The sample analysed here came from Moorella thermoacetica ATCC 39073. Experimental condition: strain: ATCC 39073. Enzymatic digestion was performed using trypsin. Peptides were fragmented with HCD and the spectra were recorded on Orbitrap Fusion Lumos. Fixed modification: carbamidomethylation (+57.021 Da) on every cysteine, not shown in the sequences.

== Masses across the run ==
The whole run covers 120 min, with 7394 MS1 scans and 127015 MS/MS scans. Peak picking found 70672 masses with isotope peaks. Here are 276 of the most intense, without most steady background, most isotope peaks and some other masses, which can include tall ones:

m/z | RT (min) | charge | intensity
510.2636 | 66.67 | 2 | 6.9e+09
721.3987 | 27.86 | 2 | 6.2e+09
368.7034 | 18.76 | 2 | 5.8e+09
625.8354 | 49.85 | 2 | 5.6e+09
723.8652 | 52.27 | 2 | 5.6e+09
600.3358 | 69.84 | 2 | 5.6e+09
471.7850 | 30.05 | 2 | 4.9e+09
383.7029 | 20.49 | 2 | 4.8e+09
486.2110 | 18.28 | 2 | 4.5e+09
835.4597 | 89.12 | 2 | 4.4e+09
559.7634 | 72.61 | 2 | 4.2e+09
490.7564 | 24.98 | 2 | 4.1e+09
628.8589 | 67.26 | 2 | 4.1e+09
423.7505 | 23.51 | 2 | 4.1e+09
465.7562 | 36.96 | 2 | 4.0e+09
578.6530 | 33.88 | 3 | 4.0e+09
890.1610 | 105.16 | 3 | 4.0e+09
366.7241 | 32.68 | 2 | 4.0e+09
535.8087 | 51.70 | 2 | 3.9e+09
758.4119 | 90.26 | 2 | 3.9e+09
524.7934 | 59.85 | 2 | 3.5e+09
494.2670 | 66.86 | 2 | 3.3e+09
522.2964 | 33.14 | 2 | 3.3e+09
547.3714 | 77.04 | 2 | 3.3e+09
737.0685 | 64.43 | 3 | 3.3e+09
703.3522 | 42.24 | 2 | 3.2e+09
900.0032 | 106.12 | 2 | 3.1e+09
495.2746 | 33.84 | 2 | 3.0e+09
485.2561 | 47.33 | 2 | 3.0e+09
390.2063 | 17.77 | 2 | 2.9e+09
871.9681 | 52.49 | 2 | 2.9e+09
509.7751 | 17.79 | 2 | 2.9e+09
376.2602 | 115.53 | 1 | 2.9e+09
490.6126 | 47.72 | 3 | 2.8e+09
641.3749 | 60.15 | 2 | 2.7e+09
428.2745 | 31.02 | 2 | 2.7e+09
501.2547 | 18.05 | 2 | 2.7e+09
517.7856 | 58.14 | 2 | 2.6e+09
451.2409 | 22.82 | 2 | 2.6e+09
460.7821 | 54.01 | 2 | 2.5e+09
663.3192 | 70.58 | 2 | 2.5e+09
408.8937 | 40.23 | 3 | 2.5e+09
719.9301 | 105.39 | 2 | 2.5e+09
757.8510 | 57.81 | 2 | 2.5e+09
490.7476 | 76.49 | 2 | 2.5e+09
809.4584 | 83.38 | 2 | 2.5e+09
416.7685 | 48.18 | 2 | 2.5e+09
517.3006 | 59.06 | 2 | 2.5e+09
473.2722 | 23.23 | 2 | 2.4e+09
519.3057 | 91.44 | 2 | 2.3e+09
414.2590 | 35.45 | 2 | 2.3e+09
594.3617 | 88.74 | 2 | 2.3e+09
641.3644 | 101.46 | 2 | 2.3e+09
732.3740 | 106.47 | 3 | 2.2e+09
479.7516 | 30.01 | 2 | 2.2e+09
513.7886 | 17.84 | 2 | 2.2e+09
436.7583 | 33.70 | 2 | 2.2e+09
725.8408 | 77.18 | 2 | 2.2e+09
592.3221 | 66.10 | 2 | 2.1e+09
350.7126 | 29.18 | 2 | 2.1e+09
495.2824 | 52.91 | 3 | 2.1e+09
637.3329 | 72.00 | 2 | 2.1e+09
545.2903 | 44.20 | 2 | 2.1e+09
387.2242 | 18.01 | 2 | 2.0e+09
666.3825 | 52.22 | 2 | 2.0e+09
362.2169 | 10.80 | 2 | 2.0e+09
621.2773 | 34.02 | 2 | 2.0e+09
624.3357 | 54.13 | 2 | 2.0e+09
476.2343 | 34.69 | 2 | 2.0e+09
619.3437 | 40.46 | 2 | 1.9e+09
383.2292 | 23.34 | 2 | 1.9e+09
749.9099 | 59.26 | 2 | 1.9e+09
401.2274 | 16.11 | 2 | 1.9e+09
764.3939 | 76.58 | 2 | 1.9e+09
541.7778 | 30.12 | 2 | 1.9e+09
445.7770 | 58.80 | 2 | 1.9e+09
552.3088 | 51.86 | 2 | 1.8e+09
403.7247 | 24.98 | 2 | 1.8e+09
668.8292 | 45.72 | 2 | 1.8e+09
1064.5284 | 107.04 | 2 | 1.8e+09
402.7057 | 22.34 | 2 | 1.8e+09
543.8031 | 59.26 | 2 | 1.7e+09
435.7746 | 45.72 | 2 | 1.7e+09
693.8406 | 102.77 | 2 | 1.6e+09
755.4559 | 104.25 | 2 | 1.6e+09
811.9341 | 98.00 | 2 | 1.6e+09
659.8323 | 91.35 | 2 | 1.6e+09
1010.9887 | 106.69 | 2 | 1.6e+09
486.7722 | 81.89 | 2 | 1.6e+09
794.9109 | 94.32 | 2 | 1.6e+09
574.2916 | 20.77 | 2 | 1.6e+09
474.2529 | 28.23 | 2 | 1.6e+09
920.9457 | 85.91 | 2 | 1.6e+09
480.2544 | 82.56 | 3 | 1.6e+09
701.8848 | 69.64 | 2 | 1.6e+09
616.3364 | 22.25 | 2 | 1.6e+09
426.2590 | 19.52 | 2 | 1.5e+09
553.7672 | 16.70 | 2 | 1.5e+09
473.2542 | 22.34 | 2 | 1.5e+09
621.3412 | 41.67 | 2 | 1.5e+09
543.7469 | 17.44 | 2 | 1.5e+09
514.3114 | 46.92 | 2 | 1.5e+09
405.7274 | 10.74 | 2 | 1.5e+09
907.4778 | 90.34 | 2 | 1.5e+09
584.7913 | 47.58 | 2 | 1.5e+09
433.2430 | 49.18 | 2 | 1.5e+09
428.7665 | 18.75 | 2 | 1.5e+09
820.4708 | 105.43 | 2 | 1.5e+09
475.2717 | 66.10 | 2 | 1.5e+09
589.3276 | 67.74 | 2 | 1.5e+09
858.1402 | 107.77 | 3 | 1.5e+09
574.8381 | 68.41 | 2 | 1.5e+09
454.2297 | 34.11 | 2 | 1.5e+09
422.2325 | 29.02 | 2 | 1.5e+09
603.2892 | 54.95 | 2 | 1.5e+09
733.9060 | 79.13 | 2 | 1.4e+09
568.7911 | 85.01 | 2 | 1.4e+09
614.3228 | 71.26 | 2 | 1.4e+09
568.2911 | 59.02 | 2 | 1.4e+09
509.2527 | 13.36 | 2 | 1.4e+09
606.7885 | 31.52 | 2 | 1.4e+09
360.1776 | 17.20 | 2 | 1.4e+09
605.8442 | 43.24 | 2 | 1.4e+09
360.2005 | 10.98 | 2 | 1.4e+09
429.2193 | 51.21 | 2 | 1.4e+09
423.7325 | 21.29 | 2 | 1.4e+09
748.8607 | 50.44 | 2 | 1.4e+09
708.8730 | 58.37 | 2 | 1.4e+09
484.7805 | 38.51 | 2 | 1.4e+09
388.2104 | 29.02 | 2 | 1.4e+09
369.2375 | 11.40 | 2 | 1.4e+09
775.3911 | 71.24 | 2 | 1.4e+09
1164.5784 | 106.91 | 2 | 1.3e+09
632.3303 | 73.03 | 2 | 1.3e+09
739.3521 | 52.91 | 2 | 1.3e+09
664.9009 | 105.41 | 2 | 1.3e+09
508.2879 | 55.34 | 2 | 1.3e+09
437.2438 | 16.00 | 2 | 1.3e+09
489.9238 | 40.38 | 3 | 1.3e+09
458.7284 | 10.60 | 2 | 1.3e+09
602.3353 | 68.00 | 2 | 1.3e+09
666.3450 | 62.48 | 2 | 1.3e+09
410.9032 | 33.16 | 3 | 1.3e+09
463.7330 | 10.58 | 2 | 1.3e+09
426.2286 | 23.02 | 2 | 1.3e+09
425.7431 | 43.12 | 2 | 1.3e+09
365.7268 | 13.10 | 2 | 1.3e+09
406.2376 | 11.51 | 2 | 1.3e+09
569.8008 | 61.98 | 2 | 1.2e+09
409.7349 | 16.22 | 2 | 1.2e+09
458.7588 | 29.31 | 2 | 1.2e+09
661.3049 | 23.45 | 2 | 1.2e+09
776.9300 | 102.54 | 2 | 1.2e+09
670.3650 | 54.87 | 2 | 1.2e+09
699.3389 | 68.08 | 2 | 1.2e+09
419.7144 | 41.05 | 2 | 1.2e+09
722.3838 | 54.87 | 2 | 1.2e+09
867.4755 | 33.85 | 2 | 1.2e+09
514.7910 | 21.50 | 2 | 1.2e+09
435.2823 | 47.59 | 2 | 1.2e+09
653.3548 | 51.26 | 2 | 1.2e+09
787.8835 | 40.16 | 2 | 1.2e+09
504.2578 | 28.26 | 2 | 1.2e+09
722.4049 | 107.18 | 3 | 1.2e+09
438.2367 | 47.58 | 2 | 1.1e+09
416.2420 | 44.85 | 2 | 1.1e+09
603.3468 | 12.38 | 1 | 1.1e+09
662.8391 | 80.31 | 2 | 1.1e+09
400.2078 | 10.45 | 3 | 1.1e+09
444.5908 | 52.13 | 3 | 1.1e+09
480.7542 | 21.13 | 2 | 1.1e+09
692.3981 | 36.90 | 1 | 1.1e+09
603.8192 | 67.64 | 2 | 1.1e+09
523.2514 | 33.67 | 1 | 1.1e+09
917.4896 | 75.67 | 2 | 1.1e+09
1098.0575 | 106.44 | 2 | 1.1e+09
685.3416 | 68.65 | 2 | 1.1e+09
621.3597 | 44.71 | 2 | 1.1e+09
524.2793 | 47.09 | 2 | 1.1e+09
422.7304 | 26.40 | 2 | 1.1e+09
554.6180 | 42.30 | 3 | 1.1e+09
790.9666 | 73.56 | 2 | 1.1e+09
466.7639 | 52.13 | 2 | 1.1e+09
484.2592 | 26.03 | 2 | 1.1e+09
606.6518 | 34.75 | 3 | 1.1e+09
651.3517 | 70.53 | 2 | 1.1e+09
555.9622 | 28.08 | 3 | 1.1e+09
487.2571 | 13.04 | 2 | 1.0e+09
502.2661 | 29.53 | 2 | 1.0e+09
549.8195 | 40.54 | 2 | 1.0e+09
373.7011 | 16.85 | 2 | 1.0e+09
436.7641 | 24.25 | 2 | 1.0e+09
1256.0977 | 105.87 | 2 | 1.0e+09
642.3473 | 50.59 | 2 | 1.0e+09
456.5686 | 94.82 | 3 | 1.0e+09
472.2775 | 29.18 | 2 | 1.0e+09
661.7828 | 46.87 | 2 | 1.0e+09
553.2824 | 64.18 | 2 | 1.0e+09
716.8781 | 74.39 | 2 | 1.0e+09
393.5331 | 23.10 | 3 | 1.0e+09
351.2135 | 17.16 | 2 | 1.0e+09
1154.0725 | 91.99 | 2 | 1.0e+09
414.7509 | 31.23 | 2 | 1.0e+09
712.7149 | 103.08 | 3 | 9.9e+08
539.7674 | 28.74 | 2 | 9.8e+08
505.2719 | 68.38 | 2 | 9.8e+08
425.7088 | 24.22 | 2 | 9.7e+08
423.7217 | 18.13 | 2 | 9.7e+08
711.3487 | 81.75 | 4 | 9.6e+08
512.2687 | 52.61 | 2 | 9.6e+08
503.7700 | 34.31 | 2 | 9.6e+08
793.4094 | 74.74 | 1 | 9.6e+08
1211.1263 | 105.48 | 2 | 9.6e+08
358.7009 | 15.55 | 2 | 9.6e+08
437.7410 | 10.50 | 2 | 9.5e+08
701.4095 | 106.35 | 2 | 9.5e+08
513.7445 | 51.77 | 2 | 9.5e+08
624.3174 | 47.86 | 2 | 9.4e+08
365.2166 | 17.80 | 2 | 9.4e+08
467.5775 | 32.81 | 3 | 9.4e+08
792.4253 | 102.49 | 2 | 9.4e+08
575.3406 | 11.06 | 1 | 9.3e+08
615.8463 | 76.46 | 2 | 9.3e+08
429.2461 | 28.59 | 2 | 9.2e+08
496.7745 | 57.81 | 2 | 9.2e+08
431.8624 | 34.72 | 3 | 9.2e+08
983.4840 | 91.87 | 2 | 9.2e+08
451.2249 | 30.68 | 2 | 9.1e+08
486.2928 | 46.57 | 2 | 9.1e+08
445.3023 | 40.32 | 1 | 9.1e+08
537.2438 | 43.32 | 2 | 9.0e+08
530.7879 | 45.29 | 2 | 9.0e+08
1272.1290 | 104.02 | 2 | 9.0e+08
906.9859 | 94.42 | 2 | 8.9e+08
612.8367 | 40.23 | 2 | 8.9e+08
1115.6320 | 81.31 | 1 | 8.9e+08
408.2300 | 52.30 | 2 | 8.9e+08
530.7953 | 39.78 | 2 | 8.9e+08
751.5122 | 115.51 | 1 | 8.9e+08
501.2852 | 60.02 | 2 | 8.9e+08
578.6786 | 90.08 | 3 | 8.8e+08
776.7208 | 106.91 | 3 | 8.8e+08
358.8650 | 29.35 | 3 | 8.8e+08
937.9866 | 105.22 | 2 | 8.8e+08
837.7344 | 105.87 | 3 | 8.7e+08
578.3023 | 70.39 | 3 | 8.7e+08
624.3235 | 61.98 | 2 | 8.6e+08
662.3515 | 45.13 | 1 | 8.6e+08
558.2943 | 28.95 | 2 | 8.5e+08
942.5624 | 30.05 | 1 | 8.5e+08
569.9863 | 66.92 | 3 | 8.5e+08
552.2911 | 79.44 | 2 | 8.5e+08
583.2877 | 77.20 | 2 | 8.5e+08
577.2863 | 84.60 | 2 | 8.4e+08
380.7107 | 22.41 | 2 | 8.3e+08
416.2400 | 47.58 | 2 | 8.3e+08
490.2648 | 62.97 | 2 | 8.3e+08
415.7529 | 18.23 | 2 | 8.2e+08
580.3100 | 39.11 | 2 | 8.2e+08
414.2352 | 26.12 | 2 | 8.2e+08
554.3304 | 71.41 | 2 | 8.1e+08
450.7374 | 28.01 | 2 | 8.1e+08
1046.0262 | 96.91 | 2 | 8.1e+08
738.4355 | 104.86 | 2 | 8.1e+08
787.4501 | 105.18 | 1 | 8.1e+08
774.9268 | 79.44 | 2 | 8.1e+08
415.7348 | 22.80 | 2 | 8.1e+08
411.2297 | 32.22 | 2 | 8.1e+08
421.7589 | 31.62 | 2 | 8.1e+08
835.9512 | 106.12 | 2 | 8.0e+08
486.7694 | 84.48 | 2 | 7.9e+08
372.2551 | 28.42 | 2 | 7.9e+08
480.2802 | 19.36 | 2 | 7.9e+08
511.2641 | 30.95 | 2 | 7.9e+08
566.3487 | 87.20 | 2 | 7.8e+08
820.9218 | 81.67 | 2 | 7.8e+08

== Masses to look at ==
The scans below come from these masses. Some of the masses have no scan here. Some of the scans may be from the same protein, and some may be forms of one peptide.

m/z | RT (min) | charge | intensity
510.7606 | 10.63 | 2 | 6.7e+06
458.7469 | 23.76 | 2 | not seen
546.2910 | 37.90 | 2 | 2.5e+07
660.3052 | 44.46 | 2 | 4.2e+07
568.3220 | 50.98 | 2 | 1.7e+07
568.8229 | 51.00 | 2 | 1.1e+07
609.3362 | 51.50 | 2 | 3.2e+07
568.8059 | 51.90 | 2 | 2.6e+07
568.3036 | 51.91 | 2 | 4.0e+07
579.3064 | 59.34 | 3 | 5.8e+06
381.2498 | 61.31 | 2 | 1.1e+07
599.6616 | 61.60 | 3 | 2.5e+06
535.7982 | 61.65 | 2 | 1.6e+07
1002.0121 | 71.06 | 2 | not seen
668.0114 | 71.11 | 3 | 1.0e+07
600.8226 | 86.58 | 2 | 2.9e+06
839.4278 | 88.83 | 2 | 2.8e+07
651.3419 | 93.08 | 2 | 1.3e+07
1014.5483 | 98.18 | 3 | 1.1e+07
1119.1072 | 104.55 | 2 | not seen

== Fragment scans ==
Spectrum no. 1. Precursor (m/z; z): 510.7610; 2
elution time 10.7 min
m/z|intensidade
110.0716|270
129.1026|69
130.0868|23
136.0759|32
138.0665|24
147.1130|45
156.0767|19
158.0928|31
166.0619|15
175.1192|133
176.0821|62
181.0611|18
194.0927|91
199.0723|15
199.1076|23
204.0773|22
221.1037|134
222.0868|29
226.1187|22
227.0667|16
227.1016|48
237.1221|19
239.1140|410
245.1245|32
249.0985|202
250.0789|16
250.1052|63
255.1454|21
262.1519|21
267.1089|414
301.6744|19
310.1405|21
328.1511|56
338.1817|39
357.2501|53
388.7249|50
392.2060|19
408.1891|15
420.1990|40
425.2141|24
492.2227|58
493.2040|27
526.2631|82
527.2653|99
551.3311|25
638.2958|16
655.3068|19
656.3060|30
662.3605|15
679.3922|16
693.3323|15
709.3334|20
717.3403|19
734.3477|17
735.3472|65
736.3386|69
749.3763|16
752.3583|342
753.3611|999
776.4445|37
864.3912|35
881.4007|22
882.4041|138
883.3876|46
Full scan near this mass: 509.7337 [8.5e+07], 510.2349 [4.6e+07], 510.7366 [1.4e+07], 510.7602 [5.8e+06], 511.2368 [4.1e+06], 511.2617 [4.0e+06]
Identified fragments: y(1) +K (147.11), y(3) +PL (357.25), y(5) +GH (551.33), y(6) +Q (679.39), y(7) +P (776.44), y(7)^2 (388.72), y(1)-H2O (129.10), y(1)-NH3 (130.09), y(6)-NH3 (662.36), b(2)-H2O (227.07), immonium H (110.07)
Best match: EDPQGHPLK 90%
Another precursor seems to contribute: HEPETYSR (2+, m/z 509.73): y(1) (175.12), y(2) (262.15), b(2) (267.11), y(3) (425.21), b(4) (493.20), y(4) (526.26), y(5) (655.31), y(6) (752.36), y(7) (881.40)

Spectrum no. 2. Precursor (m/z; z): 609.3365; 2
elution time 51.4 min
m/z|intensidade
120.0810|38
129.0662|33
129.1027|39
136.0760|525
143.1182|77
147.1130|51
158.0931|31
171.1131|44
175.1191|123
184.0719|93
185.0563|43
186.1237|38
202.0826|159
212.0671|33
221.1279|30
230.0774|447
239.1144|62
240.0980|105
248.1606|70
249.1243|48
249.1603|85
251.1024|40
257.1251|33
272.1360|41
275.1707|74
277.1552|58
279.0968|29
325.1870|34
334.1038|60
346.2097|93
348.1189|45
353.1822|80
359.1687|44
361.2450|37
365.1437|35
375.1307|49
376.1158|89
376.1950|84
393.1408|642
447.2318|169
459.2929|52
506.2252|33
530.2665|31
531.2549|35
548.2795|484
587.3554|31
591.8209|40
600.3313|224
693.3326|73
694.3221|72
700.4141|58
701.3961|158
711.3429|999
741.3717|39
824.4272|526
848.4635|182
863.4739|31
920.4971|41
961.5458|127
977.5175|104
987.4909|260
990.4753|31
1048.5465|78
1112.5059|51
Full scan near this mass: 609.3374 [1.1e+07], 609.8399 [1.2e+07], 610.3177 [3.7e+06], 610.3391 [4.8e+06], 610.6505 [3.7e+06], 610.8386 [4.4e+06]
Identified fragments: y(1) +K (147.11), y(3) +GA (275.17), y(4) +A (346.21), y(5) +L (459.29), y(6) +Q (587.36), y(7) +N (701.40), y(8) +F (848.46), y(9) +L (961.55), b(2) +QQ (257.13), y(1)-H2O (129.10), b(2)-H2O (239.11), b(2)-NH3 (240.10), b(3)-NH3 (353.18), b(6)-H2O (741.37), parent-H2O^2 (600.33), immonium F (120.08)
Best match: QQLFNQLAGAK 99%
Another precursor seems to contribute: GLAGGYNANLIR (2+, m/z 609.84): b(2) (171.11), y(1) (175.12), y(6) (700.41), y(7) (863.47), y(8) (920.50), y(9) (977.52)

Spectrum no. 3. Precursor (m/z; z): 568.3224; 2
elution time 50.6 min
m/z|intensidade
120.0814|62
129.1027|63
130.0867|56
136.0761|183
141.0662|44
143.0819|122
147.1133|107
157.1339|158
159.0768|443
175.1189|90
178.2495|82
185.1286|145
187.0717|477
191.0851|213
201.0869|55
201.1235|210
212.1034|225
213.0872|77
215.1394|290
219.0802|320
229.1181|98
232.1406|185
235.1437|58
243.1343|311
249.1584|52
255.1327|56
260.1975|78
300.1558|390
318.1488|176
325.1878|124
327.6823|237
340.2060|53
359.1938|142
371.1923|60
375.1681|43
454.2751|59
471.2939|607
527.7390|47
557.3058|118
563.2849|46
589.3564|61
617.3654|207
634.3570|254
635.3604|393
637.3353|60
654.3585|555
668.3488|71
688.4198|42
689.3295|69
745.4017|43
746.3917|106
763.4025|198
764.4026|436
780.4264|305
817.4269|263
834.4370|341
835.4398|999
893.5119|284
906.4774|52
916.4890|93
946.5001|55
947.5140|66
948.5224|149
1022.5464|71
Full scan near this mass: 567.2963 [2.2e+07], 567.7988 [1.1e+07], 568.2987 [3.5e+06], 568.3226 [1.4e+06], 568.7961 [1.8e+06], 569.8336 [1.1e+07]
Identified fragments: y(1) +K (147.11), y(6) (617.37), y(7) +Y (780.43), y(8) +I (893.51), y(9) +E (1022.55), b(2) +LE (243.13), y(1)-H2O (129.10), y(1)-NH3 (130.09), y(2)-NH3 (201.12), y(7)-NH3 (763.40), a(2) (215.14), immonium Y (136.08)
Best match: LEIYSQALAK 99%
Another precursor seems to contribute: DALAEYPNIK (2+, m/z 567.30): b(2) (187.07), y(2) (260.20), b(3) (300.16), b(4) (371.19), y(4) (471.29), y(5) (634.36), y(7) (834.44)

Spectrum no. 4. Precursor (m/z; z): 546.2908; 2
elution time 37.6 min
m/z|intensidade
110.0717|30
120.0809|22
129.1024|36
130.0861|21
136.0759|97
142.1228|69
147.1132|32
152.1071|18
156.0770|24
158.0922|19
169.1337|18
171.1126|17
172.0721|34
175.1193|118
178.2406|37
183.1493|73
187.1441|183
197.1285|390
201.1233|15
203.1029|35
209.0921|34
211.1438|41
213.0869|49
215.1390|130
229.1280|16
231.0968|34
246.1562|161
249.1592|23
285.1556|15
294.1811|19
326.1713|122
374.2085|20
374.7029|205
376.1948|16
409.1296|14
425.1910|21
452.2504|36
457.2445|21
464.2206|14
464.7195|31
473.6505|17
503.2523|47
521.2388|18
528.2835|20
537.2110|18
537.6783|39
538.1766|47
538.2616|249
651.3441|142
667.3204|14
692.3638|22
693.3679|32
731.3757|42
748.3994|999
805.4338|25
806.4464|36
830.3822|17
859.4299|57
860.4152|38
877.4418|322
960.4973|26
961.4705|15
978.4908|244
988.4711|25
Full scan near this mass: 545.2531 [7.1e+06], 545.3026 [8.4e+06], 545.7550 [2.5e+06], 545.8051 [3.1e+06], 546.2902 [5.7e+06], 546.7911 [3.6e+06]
Identified fragments: y(1) +R (175.12), y(2) +A (246.16), y(4) +YE (538.26), y(5) +L (651.34), y(6) +P (748.40), y(6)^2 (374.70), y(7) +E (877.44), y(8) +T (978.49), b(2) +IT (215.14), y(1)-NH3 (158.09), y(2)-NH3 (229.13), y(4)-NH3 (521.24), y(6)-NH3 (731.38), y(7)-H2O (859.43), y(7)-NH3 (860.42), y(8)-NH3 (961.47), b(2)-H2O (197.13), a(2) (187.14), int(PL-CO) (183.15), int(TE-CO) (203.10), int(PL) (211.14), int(TE-H2O) (213.09), int(TE) (231.10), int(PLY) (374.21), int(EPLY) (503.25), immonium Y (136.08)
Best match: ITEPLYEAR 99%

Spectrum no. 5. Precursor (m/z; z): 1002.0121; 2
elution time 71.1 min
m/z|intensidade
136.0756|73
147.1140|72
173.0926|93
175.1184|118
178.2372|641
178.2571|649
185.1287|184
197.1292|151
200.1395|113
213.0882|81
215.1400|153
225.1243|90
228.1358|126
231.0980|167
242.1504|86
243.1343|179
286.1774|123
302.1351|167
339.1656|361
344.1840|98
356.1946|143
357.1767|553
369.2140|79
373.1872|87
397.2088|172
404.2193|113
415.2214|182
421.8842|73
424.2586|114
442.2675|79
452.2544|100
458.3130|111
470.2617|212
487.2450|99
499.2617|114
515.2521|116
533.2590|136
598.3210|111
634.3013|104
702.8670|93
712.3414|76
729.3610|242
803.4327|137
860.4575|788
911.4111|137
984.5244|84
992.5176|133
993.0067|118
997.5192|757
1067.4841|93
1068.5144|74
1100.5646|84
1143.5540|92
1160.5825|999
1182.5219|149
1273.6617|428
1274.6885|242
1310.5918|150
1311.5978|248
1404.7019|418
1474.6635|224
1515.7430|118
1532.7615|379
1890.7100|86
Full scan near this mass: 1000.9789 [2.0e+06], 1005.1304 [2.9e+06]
Identified fragments: y(1) +R (175.12), y(3) +QT (404.22), y(8) (803.43), y(9) +G (860.46), y(10) +H (997.52), y(10)^2 (499.26), y(11) +Y (1160.58), y(12) +I (1273.66), y(13) +M (1404.70), y(14) +Q (1532.76), b(2) +EI (243.13), b(3) +N (357.18), b(4) +I (470.26), b(5) +Q (598.32), b(6) +M (729.36), y(11)-NH3 (1143.55), y(14)-NH3 (1515.74), b(2)-H2O (225.12), b(3)-H2O (339.17), b(4)-H2O (452.25), b(6)-NH3 (712.34), a(2) (215.14), a(4) (442.27), parent-H2O^2 (992.52), parent-NH3^2 (993.01), int(AT) (173.09), int(IN-CO) (200.14), int(IN) (228.14), int(IQ) (242.15), int(ATL) (286.18), int(NIQ) (356.19), int(IQM) (373.19), immonium Y (136.08)
Best match: EINIQMIYHGGGATLQTR isolated at M+1 99%

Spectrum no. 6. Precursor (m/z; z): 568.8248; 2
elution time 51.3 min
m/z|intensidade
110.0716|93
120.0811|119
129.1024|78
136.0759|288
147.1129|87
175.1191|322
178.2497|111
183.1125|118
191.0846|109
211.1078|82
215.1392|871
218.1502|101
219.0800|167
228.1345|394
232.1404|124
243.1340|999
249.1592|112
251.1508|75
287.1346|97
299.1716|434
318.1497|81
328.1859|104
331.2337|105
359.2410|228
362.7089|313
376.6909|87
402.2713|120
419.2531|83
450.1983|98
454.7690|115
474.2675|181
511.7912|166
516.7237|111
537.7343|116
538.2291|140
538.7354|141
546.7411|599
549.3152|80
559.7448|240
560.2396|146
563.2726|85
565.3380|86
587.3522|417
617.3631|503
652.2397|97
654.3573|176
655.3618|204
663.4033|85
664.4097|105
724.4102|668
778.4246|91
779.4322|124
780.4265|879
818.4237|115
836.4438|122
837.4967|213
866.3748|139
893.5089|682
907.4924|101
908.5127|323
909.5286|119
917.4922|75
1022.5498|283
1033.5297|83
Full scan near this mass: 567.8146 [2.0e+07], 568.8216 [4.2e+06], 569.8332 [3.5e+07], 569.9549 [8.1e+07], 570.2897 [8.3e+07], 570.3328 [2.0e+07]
Identified fragments: y(1) +K (147.11), y(2) +A (218.15), y(3) +L (331.23), y(4) +A (402.27), y(6) +SQ (617.36), y(7) +Y (780.43), y(8) +I (893.51), y(9) +E (1022.55), b(2) +LE (243.13), y(1)-H2O (129.10), a(2) (215.14), int(SQA) (287.13), int(YSQA) (450.20), immonium Y (136.08)
Best match: LEIYSQALAK isolated at M+1 99%

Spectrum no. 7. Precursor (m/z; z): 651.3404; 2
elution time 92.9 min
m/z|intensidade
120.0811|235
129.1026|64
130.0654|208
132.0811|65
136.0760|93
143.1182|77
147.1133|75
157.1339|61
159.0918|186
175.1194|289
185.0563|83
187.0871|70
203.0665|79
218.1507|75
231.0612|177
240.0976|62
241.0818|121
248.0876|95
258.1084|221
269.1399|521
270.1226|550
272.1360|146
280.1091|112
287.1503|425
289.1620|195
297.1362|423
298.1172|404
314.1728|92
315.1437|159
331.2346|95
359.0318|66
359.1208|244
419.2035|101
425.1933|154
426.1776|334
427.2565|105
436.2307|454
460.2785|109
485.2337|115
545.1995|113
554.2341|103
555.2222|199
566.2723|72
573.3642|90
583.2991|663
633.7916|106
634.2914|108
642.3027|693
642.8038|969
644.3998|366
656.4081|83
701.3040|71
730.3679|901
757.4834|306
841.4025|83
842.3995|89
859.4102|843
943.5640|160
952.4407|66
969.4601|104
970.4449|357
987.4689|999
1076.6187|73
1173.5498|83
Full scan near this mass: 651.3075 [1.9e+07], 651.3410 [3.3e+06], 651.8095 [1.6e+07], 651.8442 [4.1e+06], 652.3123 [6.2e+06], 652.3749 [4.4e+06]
Identified fragments: y(1) +K (147.11), y(2) +A (218.15), y(3) +L (331.23), y(4) +E (460.28), y(5) +I (573.36), y(6) +A (644.40), y(7) +I (757.48), y(8) +W (943.56), b(2) +DD (231.06), b(3) +Q (359.12), b(4) +W (545.20), b(7) +IAI (842.40), y(1)-H2O (129.10), a(2) (203.07), immonium W (159.09)
Best match: DDQWIAIELAK 90%
Another precursor seems to contribute: QWQEFFFNR (2+, m/z 651.31): y(1) (175.12), y(2) (289.16), b(2) (315.14), y(3) (436.23), y(4) (583.30), y(5) (730.37), y(6) (859.41), y(7) (987.47), y(8) (1173.55)

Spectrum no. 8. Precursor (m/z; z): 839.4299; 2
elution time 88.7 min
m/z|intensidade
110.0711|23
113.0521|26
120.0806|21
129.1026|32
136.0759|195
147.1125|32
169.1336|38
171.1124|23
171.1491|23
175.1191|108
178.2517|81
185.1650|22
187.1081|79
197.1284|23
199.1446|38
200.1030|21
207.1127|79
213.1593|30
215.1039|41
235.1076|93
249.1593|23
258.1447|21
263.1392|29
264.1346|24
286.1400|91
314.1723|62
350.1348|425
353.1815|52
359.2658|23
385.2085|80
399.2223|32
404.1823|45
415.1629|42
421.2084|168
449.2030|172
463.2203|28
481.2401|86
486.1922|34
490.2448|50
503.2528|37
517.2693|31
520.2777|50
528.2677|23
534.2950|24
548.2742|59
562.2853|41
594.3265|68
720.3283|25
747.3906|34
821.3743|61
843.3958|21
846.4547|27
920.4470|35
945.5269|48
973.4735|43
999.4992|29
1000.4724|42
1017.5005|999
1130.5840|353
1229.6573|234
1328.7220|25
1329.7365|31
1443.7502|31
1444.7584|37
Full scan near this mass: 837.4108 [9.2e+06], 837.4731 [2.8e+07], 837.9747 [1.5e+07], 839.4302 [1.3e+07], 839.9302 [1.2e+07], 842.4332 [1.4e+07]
Identified fragments: y(1) +R (175.12), y(3) +WE (490.24), y(5) +TE (720.33), y(6) +T (821.37), y(7) +V (920.45), y(8) +P (1017.50), y(9) +L (1130.58), y(10) +V (1229.66), y(11) +V (1328.72), y(12) +D (1443.75), b(2) +YA (235.11), b(3) +D (350.13), b(4) +V (449.20), b(5) +V (548.27), y(8)-H2O (999.50), y(8)-NH3 (1000.47), a(2) (207.11), a(4) (421.21), a(5) (520.28), int(PV-CO) (169.13), int(VV-CO) (171.15), int(VL-CO) (185.17), int(DV-CO) (187.11), int(PV) (197.13), int(VV) (199.14), int(VL) (213.16), int(DV) (215.10), int(ADV) (286.14), int(DVV) (314.17), int(ADVV) (385.21), int(PVTT) (399.22), int(PVTTE) (528.27), immonium Y (136.08), y(11) iso1 (1329.74), y(12) iso1 (1444.76)
Best match: YADVVLPVTTEWER 99%

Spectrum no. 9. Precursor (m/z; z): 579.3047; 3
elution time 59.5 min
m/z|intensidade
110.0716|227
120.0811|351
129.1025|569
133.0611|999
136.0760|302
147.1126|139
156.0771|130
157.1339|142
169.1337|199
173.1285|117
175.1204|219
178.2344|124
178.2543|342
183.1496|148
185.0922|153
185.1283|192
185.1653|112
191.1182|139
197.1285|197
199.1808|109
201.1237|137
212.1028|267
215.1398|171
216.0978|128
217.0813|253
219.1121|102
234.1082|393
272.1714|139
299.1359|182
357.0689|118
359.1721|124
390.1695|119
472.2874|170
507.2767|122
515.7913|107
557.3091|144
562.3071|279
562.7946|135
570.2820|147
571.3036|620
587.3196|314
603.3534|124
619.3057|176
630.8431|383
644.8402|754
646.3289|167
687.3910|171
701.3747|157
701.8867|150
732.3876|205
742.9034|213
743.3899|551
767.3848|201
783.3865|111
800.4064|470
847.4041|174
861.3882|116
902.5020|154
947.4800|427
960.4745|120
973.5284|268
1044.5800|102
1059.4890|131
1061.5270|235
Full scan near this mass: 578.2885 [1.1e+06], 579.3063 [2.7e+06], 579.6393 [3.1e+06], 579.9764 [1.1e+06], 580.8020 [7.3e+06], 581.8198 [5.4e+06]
Identified fragments: y(1) +N (133.06), y(2) +T (234.11), b(5) (603.35), b(9)^2 (507.28), b(10)^2 +Q (571.30), b(11)^2 +F (644.84), b(12)^2 +L (701.37), y(2)-H2O (216.10), y(2)-NH3 (217.08), b(10)-H2O^2 (562.31), b(10)-NH3^2 (562.79), b(13)-H2O^2 (742.90), b(13)-NH3^2 (743.39), immonium H (110.07), immonium F (120.08)
Best match: KVEFVVSHSQFLTTN 99%

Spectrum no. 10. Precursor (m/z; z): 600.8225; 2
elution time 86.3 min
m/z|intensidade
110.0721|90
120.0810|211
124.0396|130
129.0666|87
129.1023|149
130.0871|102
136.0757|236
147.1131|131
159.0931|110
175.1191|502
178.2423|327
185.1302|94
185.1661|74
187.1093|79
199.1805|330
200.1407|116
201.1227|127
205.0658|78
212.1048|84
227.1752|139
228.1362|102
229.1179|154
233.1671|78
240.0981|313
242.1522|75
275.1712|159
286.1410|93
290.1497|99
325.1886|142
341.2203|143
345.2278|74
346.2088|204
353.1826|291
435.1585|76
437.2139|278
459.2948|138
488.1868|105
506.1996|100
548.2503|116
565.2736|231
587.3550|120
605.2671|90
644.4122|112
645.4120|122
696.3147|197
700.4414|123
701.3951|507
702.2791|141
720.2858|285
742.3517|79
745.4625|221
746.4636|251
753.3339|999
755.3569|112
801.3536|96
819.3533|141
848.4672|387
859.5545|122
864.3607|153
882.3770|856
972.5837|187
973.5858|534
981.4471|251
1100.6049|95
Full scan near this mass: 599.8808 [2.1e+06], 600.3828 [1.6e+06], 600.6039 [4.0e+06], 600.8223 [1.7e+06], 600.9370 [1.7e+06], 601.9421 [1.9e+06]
Against scan 2, the neutral mass is about 17.03 Da lighter. The peaks in common include scan 2's y(1), y(3), y(4), y(5), y(6), y(7) and y(8). Moved by the same mass: that scan's b(2) to 240.10.
Identified fragments: y(1) +K (147.11), y(3) +GA (275.17), y(4) +A (346.21), y(5) +L (459.29), y(6) +Q (587.36), y(7) +N (701.40), y(8) +F (848.47), b(2) +(pyro)-QQ (240.10), b(3) +L (353.18), b(6) +FNQ (742.35), y(1)-H2O (129.10), y(1)-NH3 (130.09), y(2)-H2O (200.14), y(2)-NH3 (201.12), a(2) (212.10), a(3) (325.19), int(LAG) (242.15), immonium F (120.08)
Best match: (pyro)-QQLFNQLAGAK 99%
Another precursor seems to contribute: IINLTSVVALR (2+, m/z 599.88): y(1) (175.12), b(2) (227.18), b(3) (341.22), y(6) (644.41), y(7) (745.46), y(9) (972.58)

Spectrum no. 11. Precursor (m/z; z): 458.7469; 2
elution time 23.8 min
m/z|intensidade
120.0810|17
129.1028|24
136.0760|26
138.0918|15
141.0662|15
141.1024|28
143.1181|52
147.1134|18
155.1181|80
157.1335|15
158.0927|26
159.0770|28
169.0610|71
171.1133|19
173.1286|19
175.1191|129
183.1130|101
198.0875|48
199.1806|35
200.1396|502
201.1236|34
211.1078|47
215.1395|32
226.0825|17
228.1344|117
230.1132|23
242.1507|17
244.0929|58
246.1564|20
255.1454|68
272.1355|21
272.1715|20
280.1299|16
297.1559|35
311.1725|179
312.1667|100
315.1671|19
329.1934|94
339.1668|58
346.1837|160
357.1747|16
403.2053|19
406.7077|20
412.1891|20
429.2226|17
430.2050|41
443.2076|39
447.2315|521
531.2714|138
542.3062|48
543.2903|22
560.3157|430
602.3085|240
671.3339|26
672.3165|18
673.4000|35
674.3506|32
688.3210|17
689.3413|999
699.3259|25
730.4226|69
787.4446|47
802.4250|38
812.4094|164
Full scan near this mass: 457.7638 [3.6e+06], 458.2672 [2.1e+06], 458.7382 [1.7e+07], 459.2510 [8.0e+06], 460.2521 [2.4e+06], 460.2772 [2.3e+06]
Identified fragments: y(1) +R (175.12), y(3) +GN (346.18), y(4) +T (447.23), y(5) +L (560.32), y(6) +L (673.40), y(7) +G (730.42), y(8) +G (787.44), b(3) +EGG (244.09), b(4) +L (357.17), y(1)-NH3 (158.09), y(2)-NH3 (272.14), y(4)-H2O (429.22), y(4)-NH3 (430.21), y(5)-H2O (542.31), y(5)-NH3 (543.29), b(2)-H2O (169.06), b(3)-H2O (226.08), b(4)-H2O (339.17), a(2) (159.08), int(GGL) (228.13)
Best match: EGGLLTGNR 99%

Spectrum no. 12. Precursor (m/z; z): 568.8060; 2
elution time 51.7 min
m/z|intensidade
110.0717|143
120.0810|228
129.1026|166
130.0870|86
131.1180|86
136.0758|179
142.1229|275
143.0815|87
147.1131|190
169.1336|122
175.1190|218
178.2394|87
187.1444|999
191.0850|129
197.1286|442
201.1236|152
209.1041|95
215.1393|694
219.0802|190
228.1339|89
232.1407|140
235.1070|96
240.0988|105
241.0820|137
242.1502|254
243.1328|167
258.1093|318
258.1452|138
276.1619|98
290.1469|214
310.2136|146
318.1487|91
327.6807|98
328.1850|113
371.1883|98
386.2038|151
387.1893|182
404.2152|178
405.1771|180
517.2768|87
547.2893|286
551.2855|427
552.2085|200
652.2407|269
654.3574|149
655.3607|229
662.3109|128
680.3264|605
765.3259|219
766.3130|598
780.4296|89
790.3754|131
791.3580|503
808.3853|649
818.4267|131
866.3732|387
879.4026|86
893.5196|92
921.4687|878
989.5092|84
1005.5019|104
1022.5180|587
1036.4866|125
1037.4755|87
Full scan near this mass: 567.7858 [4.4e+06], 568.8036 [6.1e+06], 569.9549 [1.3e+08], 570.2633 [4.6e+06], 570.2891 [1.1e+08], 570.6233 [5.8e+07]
Identified fragments: y(1) +K (147.11), y(3) +QE (404.22), y(4) +F (551.29), y(5) +E (680.33), y(6) +Q (808.39), y(7) +L (921.47), y(8) +T (1022.52), b(2) +IT (215.14), y(1)-H2O (129.10), y(1)-NH3 (130.09), y(2)-H2O (258.15), y(3)-H2O (386.20), y(3)-NH3 (387.19), y(5)-H2O (662.31), y(6)-H2O (790.38), y(6)-NH3 (791.36), b(2)-H2O (197.13), b(3)-H2O (310.21), a(2) (187.14), int(QE-H2O) (240.10), int(LQ) (242.15), int(QE) (258.11), int(QEF) (405.18), immonium F (120.08)
Best match: ITLQEFQEK isolated at M+1 99%

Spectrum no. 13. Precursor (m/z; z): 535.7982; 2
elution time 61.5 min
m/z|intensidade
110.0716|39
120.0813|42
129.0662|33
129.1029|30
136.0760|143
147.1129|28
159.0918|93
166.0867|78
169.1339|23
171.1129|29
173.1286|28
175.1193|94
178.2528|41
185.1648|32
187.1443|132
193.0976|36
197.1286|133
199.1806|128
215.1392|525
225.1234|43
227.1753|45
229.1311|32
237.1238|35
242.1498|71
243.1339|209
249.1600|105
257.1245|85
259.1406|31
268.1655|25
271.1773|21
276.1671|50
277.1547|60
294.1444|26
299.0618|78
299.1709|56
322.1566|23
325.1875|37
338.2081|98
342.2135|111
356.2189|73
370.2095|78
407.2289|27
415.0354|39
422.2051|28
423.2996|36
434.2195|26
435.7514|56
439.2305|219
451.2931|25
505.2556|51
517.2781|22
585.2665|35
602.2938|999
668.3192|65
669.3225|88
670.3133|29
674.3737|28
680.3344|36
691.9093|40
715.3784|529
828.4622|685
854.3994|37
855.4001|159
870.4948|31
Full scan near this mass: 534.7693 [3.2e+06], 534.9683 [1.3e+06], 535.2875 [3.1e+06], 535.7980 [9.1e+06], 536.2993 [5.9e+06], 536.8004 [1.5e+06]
Identified fragments: y(1) +R (175.12), y(2) +T (276.17), y(3) +Y (439.23), y(4) +Y (602.29), y(5) +I (715.38), y(6) +L (828.46), b(2) +EI (243.13), b(3) +L (356.22), y(2)-NH3 (259.14), y(3)-NH3 (422.21), y(4)-NH3 (585.27), b(2)-H2O (225.12), b(3)-H2O (338.21), b(4)-H2O (451.29), a(2) (215.14), int(IL-CO) (199.18), int(IL) (227.18), int(IY-CO) (249.16), int(IY) (277.15), immonium Y (136.08)
Best match: EILIYYTR 99%
Another precursor seems to contribute: TLWYAGMAR (2+, m/z 534.77): y(4) (434.22), y(5) (505.26), y(6) (668.32), y(7) (854.40)

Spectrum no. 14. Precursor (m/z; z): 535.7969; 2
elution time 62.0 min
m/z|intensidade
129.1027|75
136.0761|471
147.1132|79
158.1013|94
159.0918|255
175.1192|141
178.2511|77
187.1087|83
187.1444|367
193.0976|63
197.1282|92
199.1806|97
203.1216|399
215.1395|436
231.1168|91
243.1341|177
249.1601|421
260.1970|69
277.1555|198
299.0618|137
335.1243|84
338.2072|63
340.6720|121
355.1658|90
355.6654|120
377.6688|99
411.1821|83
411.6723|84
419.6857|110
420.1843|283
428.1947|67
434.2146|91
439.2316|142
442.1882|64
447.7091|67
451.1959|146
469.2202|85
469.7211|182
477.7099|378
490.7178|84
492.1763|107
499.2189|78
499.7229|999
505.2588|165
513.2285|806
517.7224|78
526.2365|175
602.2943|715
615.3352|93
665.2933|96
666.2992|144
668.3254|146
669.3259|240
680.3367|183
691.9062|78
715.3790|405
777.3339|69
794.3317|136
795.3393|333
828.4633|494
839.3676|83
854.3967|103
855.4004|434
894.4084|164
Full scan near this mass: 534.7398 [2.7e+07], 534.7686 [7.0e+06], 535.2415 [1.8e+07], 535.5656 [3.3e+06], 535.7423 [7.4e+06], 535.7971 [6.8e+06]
The same precursor as scan 13 and at about the same time. Shared peaks include that scan's b(2), y(1), y(3), y(4), y(5) and y(6).
Identified fragments: y(1) +R (175.12), y(3) +YT (439.23), y(4) +Y (602.29), y(5) +I (715.38), y(6) +L (828.46), b(2) +EI (243.13), b(3)-H2O (338.21), a(2) (215.14), immonium Y (136.08)
Best match: EILIYYTR 99%

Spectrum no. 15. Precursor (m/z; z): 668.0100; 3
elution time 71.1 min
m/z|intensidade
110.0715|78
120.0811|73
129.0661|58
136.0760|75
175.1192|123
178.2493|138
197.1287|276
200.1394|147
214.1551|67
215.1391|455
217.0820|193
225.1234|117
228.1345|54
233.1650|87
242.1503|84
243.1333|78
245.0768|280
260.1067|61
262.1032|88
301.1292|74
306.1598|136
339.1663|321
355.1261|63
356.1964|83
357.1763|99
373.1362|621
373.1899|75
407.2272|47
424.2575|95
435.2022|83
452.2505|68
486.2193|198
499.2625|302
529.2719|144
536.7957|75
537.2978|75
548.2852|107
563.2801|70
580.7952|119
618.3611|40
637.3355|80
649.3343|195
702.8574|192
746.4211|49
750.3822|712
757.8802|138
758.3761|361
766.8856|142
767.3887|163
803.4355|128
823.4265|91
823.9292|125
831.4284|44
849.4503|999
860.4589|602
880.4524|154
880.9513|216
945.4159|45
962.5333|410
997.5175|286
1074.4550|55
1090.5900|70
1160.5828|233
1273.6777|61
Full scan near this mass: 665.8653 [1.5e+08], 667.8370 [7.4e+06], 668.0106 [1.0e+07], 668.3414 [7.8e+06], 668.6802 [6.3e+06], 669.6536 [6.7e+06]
Identified fragments: y(1) +R (175.12), y(5) (618.36), y(7) +GA (746.42), y(8) +G (803.44), y(9) +G (860.46), y(10) +H (997.52), y(10)^2 (499.26), y(11) +Y (1160.58), y(11)^2 (580.80), y(12) +I (1273.68), y(12)^2 (637.34), y(13)^2 +M (702.86), y(14)^2 +Q (766.89), y(15)^2 +I (823.43), y(16)^2 +N (880.45), b(2) +EI (243.13), b(3) +N (357.18), y(14)-H2O^2 (757.88), y(14)-NH3^2 (758.38), b(2)-H2O (225.12), b(3)-H2O (339.17), b(4)-H2O (452.25), b(9)-NH3^2 (563.28), a(2) (215.14), int(GA) (129.07), int(IN-CO) (200.14), int(IQ-CO) (214.16), int(IN) (228.13), int(IQ) (242.15), int(QM) (260.11), int(YH) (301.13), int(IQM) (373.19), immonium H (110.07), immonium Y (136.08), y(14)^2 iso1 (767.39), y(15)^2 iso1 (823.93), y(16)^2 iso1 (880.95)
Best match: EINIQMIYHGGGATLQTR 99%
Another precursor seems to contribute: DEQIVTTLEMR (2+, m/z 667.84): b(2) (245.08), y(2) (306.16), b(3) (373.14), y(3) (435.20), b(4) (486.22), y(4) (548.29), y(5) (649.33), y(6) (750.38), y(7) (849.45), y(8) (962.53), y(9) (1090.59)

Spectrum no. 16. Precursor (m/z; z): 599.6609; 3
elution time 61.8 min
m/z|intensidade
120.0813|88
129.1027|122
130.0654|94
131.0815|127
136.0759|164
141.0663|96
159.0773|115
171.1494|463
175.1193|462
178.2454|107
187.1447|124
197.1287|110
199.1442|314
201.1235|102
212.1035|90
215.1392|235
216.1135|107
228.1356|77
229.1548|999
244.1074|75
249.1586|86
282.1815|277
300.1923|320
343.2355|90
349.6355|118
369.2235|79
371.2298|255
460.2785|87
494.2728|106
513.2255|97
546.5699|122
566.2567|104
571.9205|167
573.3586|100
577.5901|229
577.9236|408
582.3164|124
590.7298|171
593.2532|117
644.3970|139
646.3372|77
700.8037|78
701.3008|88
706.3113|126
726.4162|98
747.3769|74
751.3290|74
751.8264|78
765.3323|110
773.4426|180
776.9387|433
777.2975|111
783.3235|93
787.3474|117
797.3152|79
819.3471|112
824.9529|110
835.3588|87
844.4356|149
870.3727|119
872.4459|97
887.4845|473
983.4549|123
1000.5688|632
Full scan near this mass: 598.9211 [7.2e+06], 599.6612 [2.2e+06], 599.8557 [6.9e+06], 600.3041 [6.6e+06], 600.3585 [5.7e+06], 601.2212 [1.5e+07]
Identified fragments: y(1) +R (175.12), y(3) +PP (369.22), y(5) +YN (646.34), y(6) +T (747.38), y(7) +P (844.44), y(12)^2 (726.42), y(13)^2 +T (776.94), b(2) +GW (244.11), a(2) (216.11), immonium Y (136.08)
Best match: GWTQIRPIPTYNPPR isolated at M+1 99%

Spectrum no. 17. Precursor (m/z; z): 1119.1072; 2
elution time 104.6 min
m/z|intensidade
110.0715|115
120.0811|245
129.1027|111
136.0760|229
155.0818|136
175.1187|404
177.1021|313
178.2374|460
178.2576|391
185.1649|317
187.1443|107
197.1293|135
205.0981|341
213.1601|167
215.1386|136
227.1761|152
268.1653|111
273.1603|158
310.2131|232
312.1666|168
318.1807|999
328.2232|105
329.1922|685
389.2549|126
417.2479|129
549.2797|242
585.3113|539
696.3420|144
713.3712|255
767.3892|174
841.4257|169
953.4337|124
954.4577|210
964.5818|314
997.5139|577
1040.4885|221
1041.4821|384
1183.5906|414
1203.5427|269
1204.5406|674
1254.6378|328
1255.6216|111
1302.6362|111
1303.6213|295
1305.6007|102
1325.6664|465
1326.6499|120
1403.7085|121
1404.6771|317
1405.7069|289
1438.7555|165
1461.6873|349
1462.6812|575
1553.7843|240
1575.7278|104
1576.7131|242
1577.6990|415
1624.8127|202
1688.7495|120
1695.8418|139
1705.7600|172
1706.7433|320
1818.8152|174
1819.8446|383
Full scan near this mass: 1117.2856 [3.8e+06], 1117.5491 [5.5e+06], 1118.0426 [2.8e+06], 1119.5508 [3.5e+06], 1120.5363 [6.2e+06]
Identified fragments: y(1) +R (175.12), y(5) (585.31), y(7) +GA (713.37), y(8) +Q (841.43), y(10) +GV (997.51), y(11) +W (1183.59), y(12) +A (1254.64), y(13) +A (1325.67), y(14) +I (1438.76), y(15) +D (1553.78), y(16) +A (1624.81), y(17) +A (1695.84), b(2) +LL (227.18), b(3) +T (328.22), y(7)-NH3 (696.34), b(3)-H2O (310.21)
Best match: LLTITAADIAAWGVQGAPQQGR 99%
Another precursor seems to contribute: GFLVLEDGTVYSGEAFGYPGR (2+, m/z 1117.55): b(2) (205.10), b(3) (318.18), y(3) (329.19), b(4) (417.25), y(5) (549.28), y(11) (1203.54)

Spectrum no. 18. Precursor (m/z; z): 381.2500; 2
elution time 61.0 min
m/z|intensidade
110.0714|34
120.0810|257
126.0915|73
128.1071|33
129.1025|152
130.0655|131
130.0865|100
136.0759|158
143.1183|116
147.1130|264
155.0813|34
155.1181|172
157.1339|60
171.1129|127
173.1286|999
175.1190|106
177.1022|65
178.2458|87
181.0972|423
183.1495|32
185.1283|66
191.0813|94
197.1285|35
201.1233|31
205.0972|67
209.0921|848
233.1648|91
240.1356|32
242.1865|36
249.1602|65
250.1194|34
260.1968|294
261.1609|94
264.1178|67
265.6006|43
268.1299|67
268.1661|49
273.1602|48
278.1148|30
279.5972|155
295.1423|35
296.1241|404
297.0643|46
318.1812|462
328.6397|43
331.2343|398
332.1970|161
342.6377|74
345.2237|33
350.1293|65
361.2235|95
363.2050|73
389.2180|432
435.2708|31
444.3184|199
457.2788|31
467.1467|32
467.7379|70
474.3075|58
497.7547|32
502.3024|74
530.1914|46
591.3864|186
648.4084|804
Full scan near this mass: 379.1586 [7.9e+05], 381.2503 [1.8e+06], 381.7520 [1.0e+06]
Identified fragments: y(1) +K (147.11), y(2) +L (260.20), y(3) +A (331.23), y(4) +I (444.32), y(5) +F (591.39), y(6) +G (648.41), b(2) +LG (171.11), b(3) +F (318.18), b(5) +IA (502.30), y(1)-H2O (129.10), y(1)-NH3 (130.09), y(2)-H2O (242.19), a(2) (143.12), a(5) (474.31), int(FIA) (332.20), int(GFIA) (389.22), immonium F (120.08)
Best match: LGFIALK 99%

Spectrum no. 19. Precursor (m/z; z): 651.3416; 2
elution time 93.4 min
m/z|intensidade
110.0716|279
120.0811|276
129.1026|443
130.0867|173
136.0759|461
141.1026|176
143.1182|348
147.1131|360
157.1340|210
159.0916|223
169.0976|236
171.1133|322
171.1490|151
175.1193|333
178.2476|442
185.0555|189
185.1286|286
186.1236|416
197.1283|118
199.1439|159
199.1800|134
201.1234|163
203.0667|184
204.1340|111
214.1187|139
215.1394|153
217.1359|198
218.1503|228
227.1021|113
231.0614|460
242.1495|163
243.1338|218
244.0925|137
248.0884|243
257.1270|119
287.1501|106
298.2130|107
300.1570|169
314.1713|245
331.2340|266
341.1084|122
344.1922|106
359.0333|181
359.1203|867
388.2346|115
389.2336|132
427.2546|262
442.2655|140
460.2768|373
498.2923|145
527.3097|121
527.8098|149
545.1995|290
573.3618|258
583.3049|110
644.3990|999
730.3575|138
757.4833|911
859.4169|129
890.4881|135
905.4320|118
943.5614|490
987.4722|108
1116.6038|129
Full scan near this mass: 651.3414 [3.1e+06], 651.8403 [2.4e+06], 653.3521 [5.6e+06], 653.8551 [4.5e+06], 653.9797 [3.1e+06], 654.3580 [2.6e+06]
Same precursor as scan 7. Recurring here: scan 7's y(1), y(2), y(3), y(4), y(5), y(6), y(7) and y(8).
Identified fragments: y(1) +K (147.11), y(2) +A (218.15), y(3) +L (331.23), y(4) +E (460.28), y(5) +I (573.36), y(6) +A (644.40), y(7) +I (757.48), y(8) +W (943.56), b(2) +DD (231.06), b(3) +Q (359.12), b(4) +W (545.20), y(1)-H2O (129.10), y(1)-NH3 (130.09), y(2)-NH3 (201.12), y(4)-H2O (442.27), y(9)-H2O^2 (527.31), b(3)-H2O (341.11), a(2) (203.07), int(IA-CO) (157.13), int(IA) (185.13), int(IE-CO) (215.14), int(IE) (243.13), int(DQ) (244.09), int(IAI) (298.21), int(AIE) (314.17), int(IAIE) (427.25), immonium W (159.09), y(9)-H2O^2 iso1 (527.81)
Best match: DDQWIAIELAK 99%

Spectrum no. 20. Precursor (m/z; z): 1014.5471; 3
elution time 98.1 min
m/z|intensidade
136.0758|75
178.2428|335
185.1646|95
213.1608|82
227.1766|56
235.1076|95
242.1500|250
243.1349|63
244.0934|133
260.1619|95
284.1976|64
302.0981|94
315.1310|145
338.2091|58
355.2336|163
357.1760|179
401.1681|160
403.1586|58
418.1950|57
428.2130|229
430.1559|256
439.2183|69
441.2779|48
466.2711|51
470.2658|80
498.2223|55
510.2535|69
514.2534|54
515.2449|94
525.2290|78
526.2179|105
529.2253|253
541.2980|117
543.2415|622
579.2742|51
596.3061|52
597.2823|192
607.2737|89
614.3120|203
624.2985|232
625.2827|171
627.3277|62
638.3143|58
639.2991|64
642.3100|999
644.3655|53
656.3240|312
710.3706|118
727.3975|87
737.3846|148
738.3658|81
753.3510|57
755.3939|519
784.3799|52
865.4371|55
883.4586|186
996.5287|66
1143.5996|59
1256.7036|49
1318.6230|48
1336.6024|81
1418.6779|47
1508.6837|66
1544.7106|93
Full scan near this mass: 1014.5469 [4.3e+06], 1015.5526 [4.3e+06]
Identified fragments: y(7)^2 (439.22), b(3) +EGG (244.09), b(4) +L (357.18), b(5) +L (470.27), b(10)^2 (514.25), immonium Y (136.08)
Best match: EGGLLTGNREILIYYTRITEPLYEAR isolated at M+1 45%; alternatively anything else 55%

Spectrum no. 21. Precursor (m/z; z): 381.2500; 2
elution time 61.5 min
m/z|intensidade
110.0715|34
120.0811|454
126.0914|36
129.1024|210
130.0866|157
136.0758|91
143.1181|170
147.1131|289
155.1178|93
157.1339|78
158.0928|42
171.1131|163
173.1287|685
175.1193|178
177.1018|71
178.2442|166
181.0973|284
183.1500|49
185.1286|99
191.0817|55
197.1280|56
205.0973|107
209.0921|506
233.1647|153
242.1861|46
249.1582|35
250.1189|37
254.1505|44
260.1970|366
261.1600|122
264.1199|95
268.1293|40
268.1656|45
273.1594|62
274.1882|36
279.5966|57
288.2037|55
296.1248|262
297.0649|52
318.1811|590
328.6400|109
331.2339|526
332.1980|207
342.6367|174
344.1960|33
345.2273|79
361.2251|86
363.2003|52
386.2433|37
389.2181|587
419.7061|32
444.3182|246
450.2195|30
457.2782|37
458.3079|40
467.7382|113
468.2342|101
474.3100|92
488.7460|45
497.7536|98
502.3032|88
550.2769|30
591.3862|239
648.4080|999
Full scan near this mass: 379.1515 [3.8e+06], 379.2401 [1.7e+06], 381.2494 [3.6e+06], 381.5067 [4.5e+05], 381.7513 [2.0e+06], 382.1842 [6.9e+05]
Same precursor as scan 18. Recurring here: that scan's b(3), b(5), y(1), y(2), y(3), y(4), y(5) and y(6).
Identified fragments: y(1) +K (147.11), y(2) +L (260.20), y(3) +A (331.23), y(4) +I (444.32), y(5) +F (591.39), y(6) +G (648.41), b(2) +LG (171.11), b(3) +F (318.18), b(5) +IA (502.30), y(1)-H2O (129.10), y(1)-NH3 (130.09), y(2)-H2O (242.19), a(2) (143.12), a(5) (474.31), int(IA-CO) (157.13), int(GF-CO) (177.10), int(IA) (185.13), int(GF) (205.10), int(FI-CO) (233.16), int(FI) (261.16), int(FIA) (332.20), int(GFIA) (389.22), immonium F (120.08)
Best match: LGFIALK 99%

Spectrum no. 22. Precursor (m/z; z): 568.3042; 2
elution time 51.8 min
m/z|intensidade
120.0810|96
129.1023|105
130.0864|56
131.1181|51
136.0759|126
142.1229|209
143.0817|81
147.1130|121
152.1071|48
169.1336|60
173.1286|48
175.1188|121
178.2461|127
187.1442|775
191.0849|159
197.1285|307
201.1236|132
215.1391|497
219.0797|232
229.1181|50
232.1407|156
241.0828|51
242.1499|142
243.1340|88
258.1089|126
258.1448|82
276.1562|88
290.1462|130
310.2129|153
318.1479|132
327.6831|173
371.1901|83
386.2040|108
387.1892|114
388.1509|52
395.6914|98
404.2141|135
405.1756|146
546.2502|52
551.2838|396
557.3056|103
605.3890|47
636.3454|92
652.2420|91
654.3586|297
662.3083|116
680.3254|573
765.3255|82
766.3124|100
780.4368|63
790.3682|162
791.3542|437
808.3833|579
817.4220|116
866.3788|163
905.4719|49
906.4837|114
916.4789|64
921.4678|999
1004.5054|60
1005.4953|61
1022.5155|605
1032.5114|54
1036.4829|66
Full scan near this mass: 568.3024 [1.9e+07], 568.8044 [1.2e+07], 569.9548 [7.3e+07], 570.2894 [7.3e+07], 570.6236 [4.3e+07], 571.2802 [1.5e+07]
Identified fragments: y(1) +K (147.11), y(2) +E (276.16), y(3) +Q (404.21), y(4) +F (551.28), y(5) +E (680.33), y(6) +Q (808.38), y(7) +L (921.47), y(8) +T (1022.52), b(2) +IT (215.14), y(1)-H2O (129.10), y(1)-NH3 (130.09), y(2)-H2O (258.14), y(3)-H2O (386.20), y(3)-NH3 (387.19), y(5)-H2O (662.31), y(6)-H2O (790.37), y(6)-NH3 (791.35), y(6)-H2O^2 (395.69), y(8)-H2O (1004.51), y(8)-NH3 (1005.50), b(2)-H2O (197.13), b(3)-H2O (310.21), a(2) (187.14), int(LQ) (242.15), int(QE) (258.11), int(LQE) (371.19), int(QEF) (405.18), immonium F (120.08)
Best match: ITLQEFQEK 99%
Another precursor seems to contribute: SMVYPPLDGR (2+, m/z 567.78): y(1) (175.12), b(2) (219.08), y(2) (232.14), b(3) (318.15), y(5) (557.31), y(6) (654.36), y(7) (817.42)

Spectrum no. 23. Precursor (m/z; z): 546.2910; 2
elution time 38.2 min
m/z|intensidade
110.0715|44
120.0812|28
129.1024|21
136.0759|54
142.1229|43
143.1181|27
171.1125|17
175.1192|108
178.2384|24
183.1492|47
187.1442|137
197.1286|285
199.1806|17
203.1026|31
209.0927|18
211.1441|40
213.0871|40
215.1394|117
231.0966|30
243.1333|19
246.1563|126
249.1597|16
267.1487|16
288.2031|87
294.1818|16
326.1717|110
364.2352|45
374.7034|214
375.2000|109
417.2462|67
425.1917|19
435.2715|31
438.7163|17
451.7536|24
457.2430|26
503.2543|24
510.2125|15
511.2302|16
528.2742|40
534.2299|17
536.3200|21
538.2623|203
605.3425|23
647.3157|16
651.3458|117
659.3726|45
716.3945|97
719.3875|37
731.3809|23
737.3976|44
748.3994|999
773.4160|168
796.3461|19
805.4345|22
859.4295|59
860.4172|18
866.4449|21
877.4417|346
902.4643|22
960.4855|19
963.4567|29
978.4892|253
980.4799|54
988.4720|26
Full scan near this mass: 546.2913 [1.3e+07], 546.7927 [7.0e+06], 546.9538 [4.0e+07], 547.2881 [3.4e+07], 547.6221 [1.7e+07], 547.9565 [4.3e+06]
Same precursor as scan 4. Shared peaks include that scan's y(1), y(2), y(4), y(5), y(6), y(6)^2, y(7) and y(8).
Identified fragments: y(1) +R (175.12), y(2) +A (246.16), y(3) +E (375.20), y(4) +Y (538.26), y(5) +L (651.35), y(6) +P (748.40), y(6)^2 (374.70), y(7) +E (877.44), y(8) +T (978.49), b(2) +IT (215.14), y(7)-H2O (859.43), y(7)-NH3 (860.42), y(8)-H2O (960.49), b(2)-H2O (197.13), a(2) (187.14), int(PL-CO) (183.15), int(TE-CO) (203.10), int(PL) (211.14), int(TE-H2O) (213.09), int(TE) (231.10), int(EPLY) (503.25), immonium Y (136.08)
Best match: ITEPLYEAR 99%
Another precursor seems to contribute: IIHATSNEGGLEELR (3+, m/z 546.95): y(2) (288.20), b(3) (364.24), y(3) (417.25), b(4) (435.27), b(5) (536.32), y(5) (659.37), y(6) (716.39), b(7) (737.40), y(7) (773.42), y(8) (902.46), b(10) (980.48)

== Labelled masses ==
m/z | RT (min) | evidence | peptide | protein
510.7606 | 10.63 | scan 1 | EDPQGHPLK | Trimethylamine-N-oxide reductase (Cytochrome c) (Q2RIN7)
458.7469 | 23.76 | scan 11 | EGGLLTGNR | Trimethylamine-N-oxide reductase (Cytochrome c) (Q2RIN7)
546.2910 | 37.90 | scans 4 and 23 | ITEPLYEAR | Trimethylamine-N-oxide reductase (Cytochrome c) (Q2RIN7)
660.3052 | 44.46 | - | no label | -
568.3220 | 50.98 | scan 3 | LEIYSQALAK | Trimethylamine-N-oxide reductase (Cytochrome c) (Q2RIN7)
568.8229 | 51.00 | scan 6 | LEIYSQALAK isolated at M+1 | Trimethylamine-N-oxide reductase (Cytochrome c) (Q2RIN7)
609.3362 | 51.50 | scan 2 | QQLFNQLAGAK | Trimethylamine-N-oxide reductase (Cytochrome c) (Q2RIN7)
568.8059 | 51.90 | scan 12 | ITLQEFQEK isolated at M+1 | Trimethylamine-N-oxide reductase (Cytochrome c) (Q2RIN7)
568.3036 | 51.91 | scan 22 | ITLQEFQEK | Trimethylamine-N-oxide reductase (Cytochrome c) (Q2RIN7)
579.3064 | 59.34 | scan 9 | KVEFVVSHSQFLTTN | Trimethylamine-N-oxide reductase (Cytochrome c) (Q2RIN7)
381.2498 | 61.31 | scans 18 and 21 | LGFIALK | Trimethylamine-N-oxide reductase (Cytochrome c) (Q2RIN7)
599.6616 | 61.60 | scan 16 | GWTQIRPIPTYNPPR isolated at M+1 | Trimethylamine-N-oxide reductase (Cytochrome c) (Q2RIN7)
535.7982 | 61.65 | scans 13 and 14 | EILIYYTR | Trimethylamine-N-oxide reductase (Cytochrome c) (Q2RIN7)
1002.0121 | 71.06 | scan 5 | EINIQMIYHGGGATLQTR isolated at M+1 | Trimethylamine-N-oxide reductase (Cytochrome c) (Q2RIN7)
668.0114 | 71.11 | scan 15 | EINIQMIYHGGGATLQTR | Trimethylamine-N-oxide reductase (Cytochrome c) (Q2RIN7)
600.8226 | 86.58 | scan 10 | (pyro)-QQLFNQLAGAK | Trimethylamine-N-oxide reductase (Cytochrome c) (Q2RIN7)
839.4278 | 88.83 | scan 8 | YADVVLPVTTEWER | Trimethylamine-N-oxide reductase (Cytochrome c) (Q2RIN7)
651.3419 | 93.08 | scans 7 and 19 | DDQWIAIELAK | Trimethylamine-N-oxide reductase (Cytochrome c) (Q2RIN7)
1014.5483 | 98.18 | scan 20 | EGGLLTGNREILIYYTRITEPLYEAR isolated at M+1 (only a guess) | Trimethylamine-N-oxide reductase (Cytochrome c) (Q2RIN7), if the peptide is right
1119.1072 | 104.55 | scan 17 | LLTITAADIAAWGVQGAPQQGR | Trimethylamine-N-oxide reductase (Cytochrome c) (Q2RIN7)

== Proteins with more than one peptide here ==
- Scans 1, 2, 3, 4, 5, 6, 7, 8, 9, 10, 11, 12, 13, 14, 15, 16, 17, 18, 19, 21, 22 and 23: 14 peptides of Trimethylamine-N-oxide reductase (Cytochrome c) (Moth_1389, Q2RIN7). These scans cover residues 471-488, 500-514, 517-567, 583-593, 605-635, 648-654, 658-666, 672-681 and 687-701 of its 857 residues. Scan 20 may belong here too.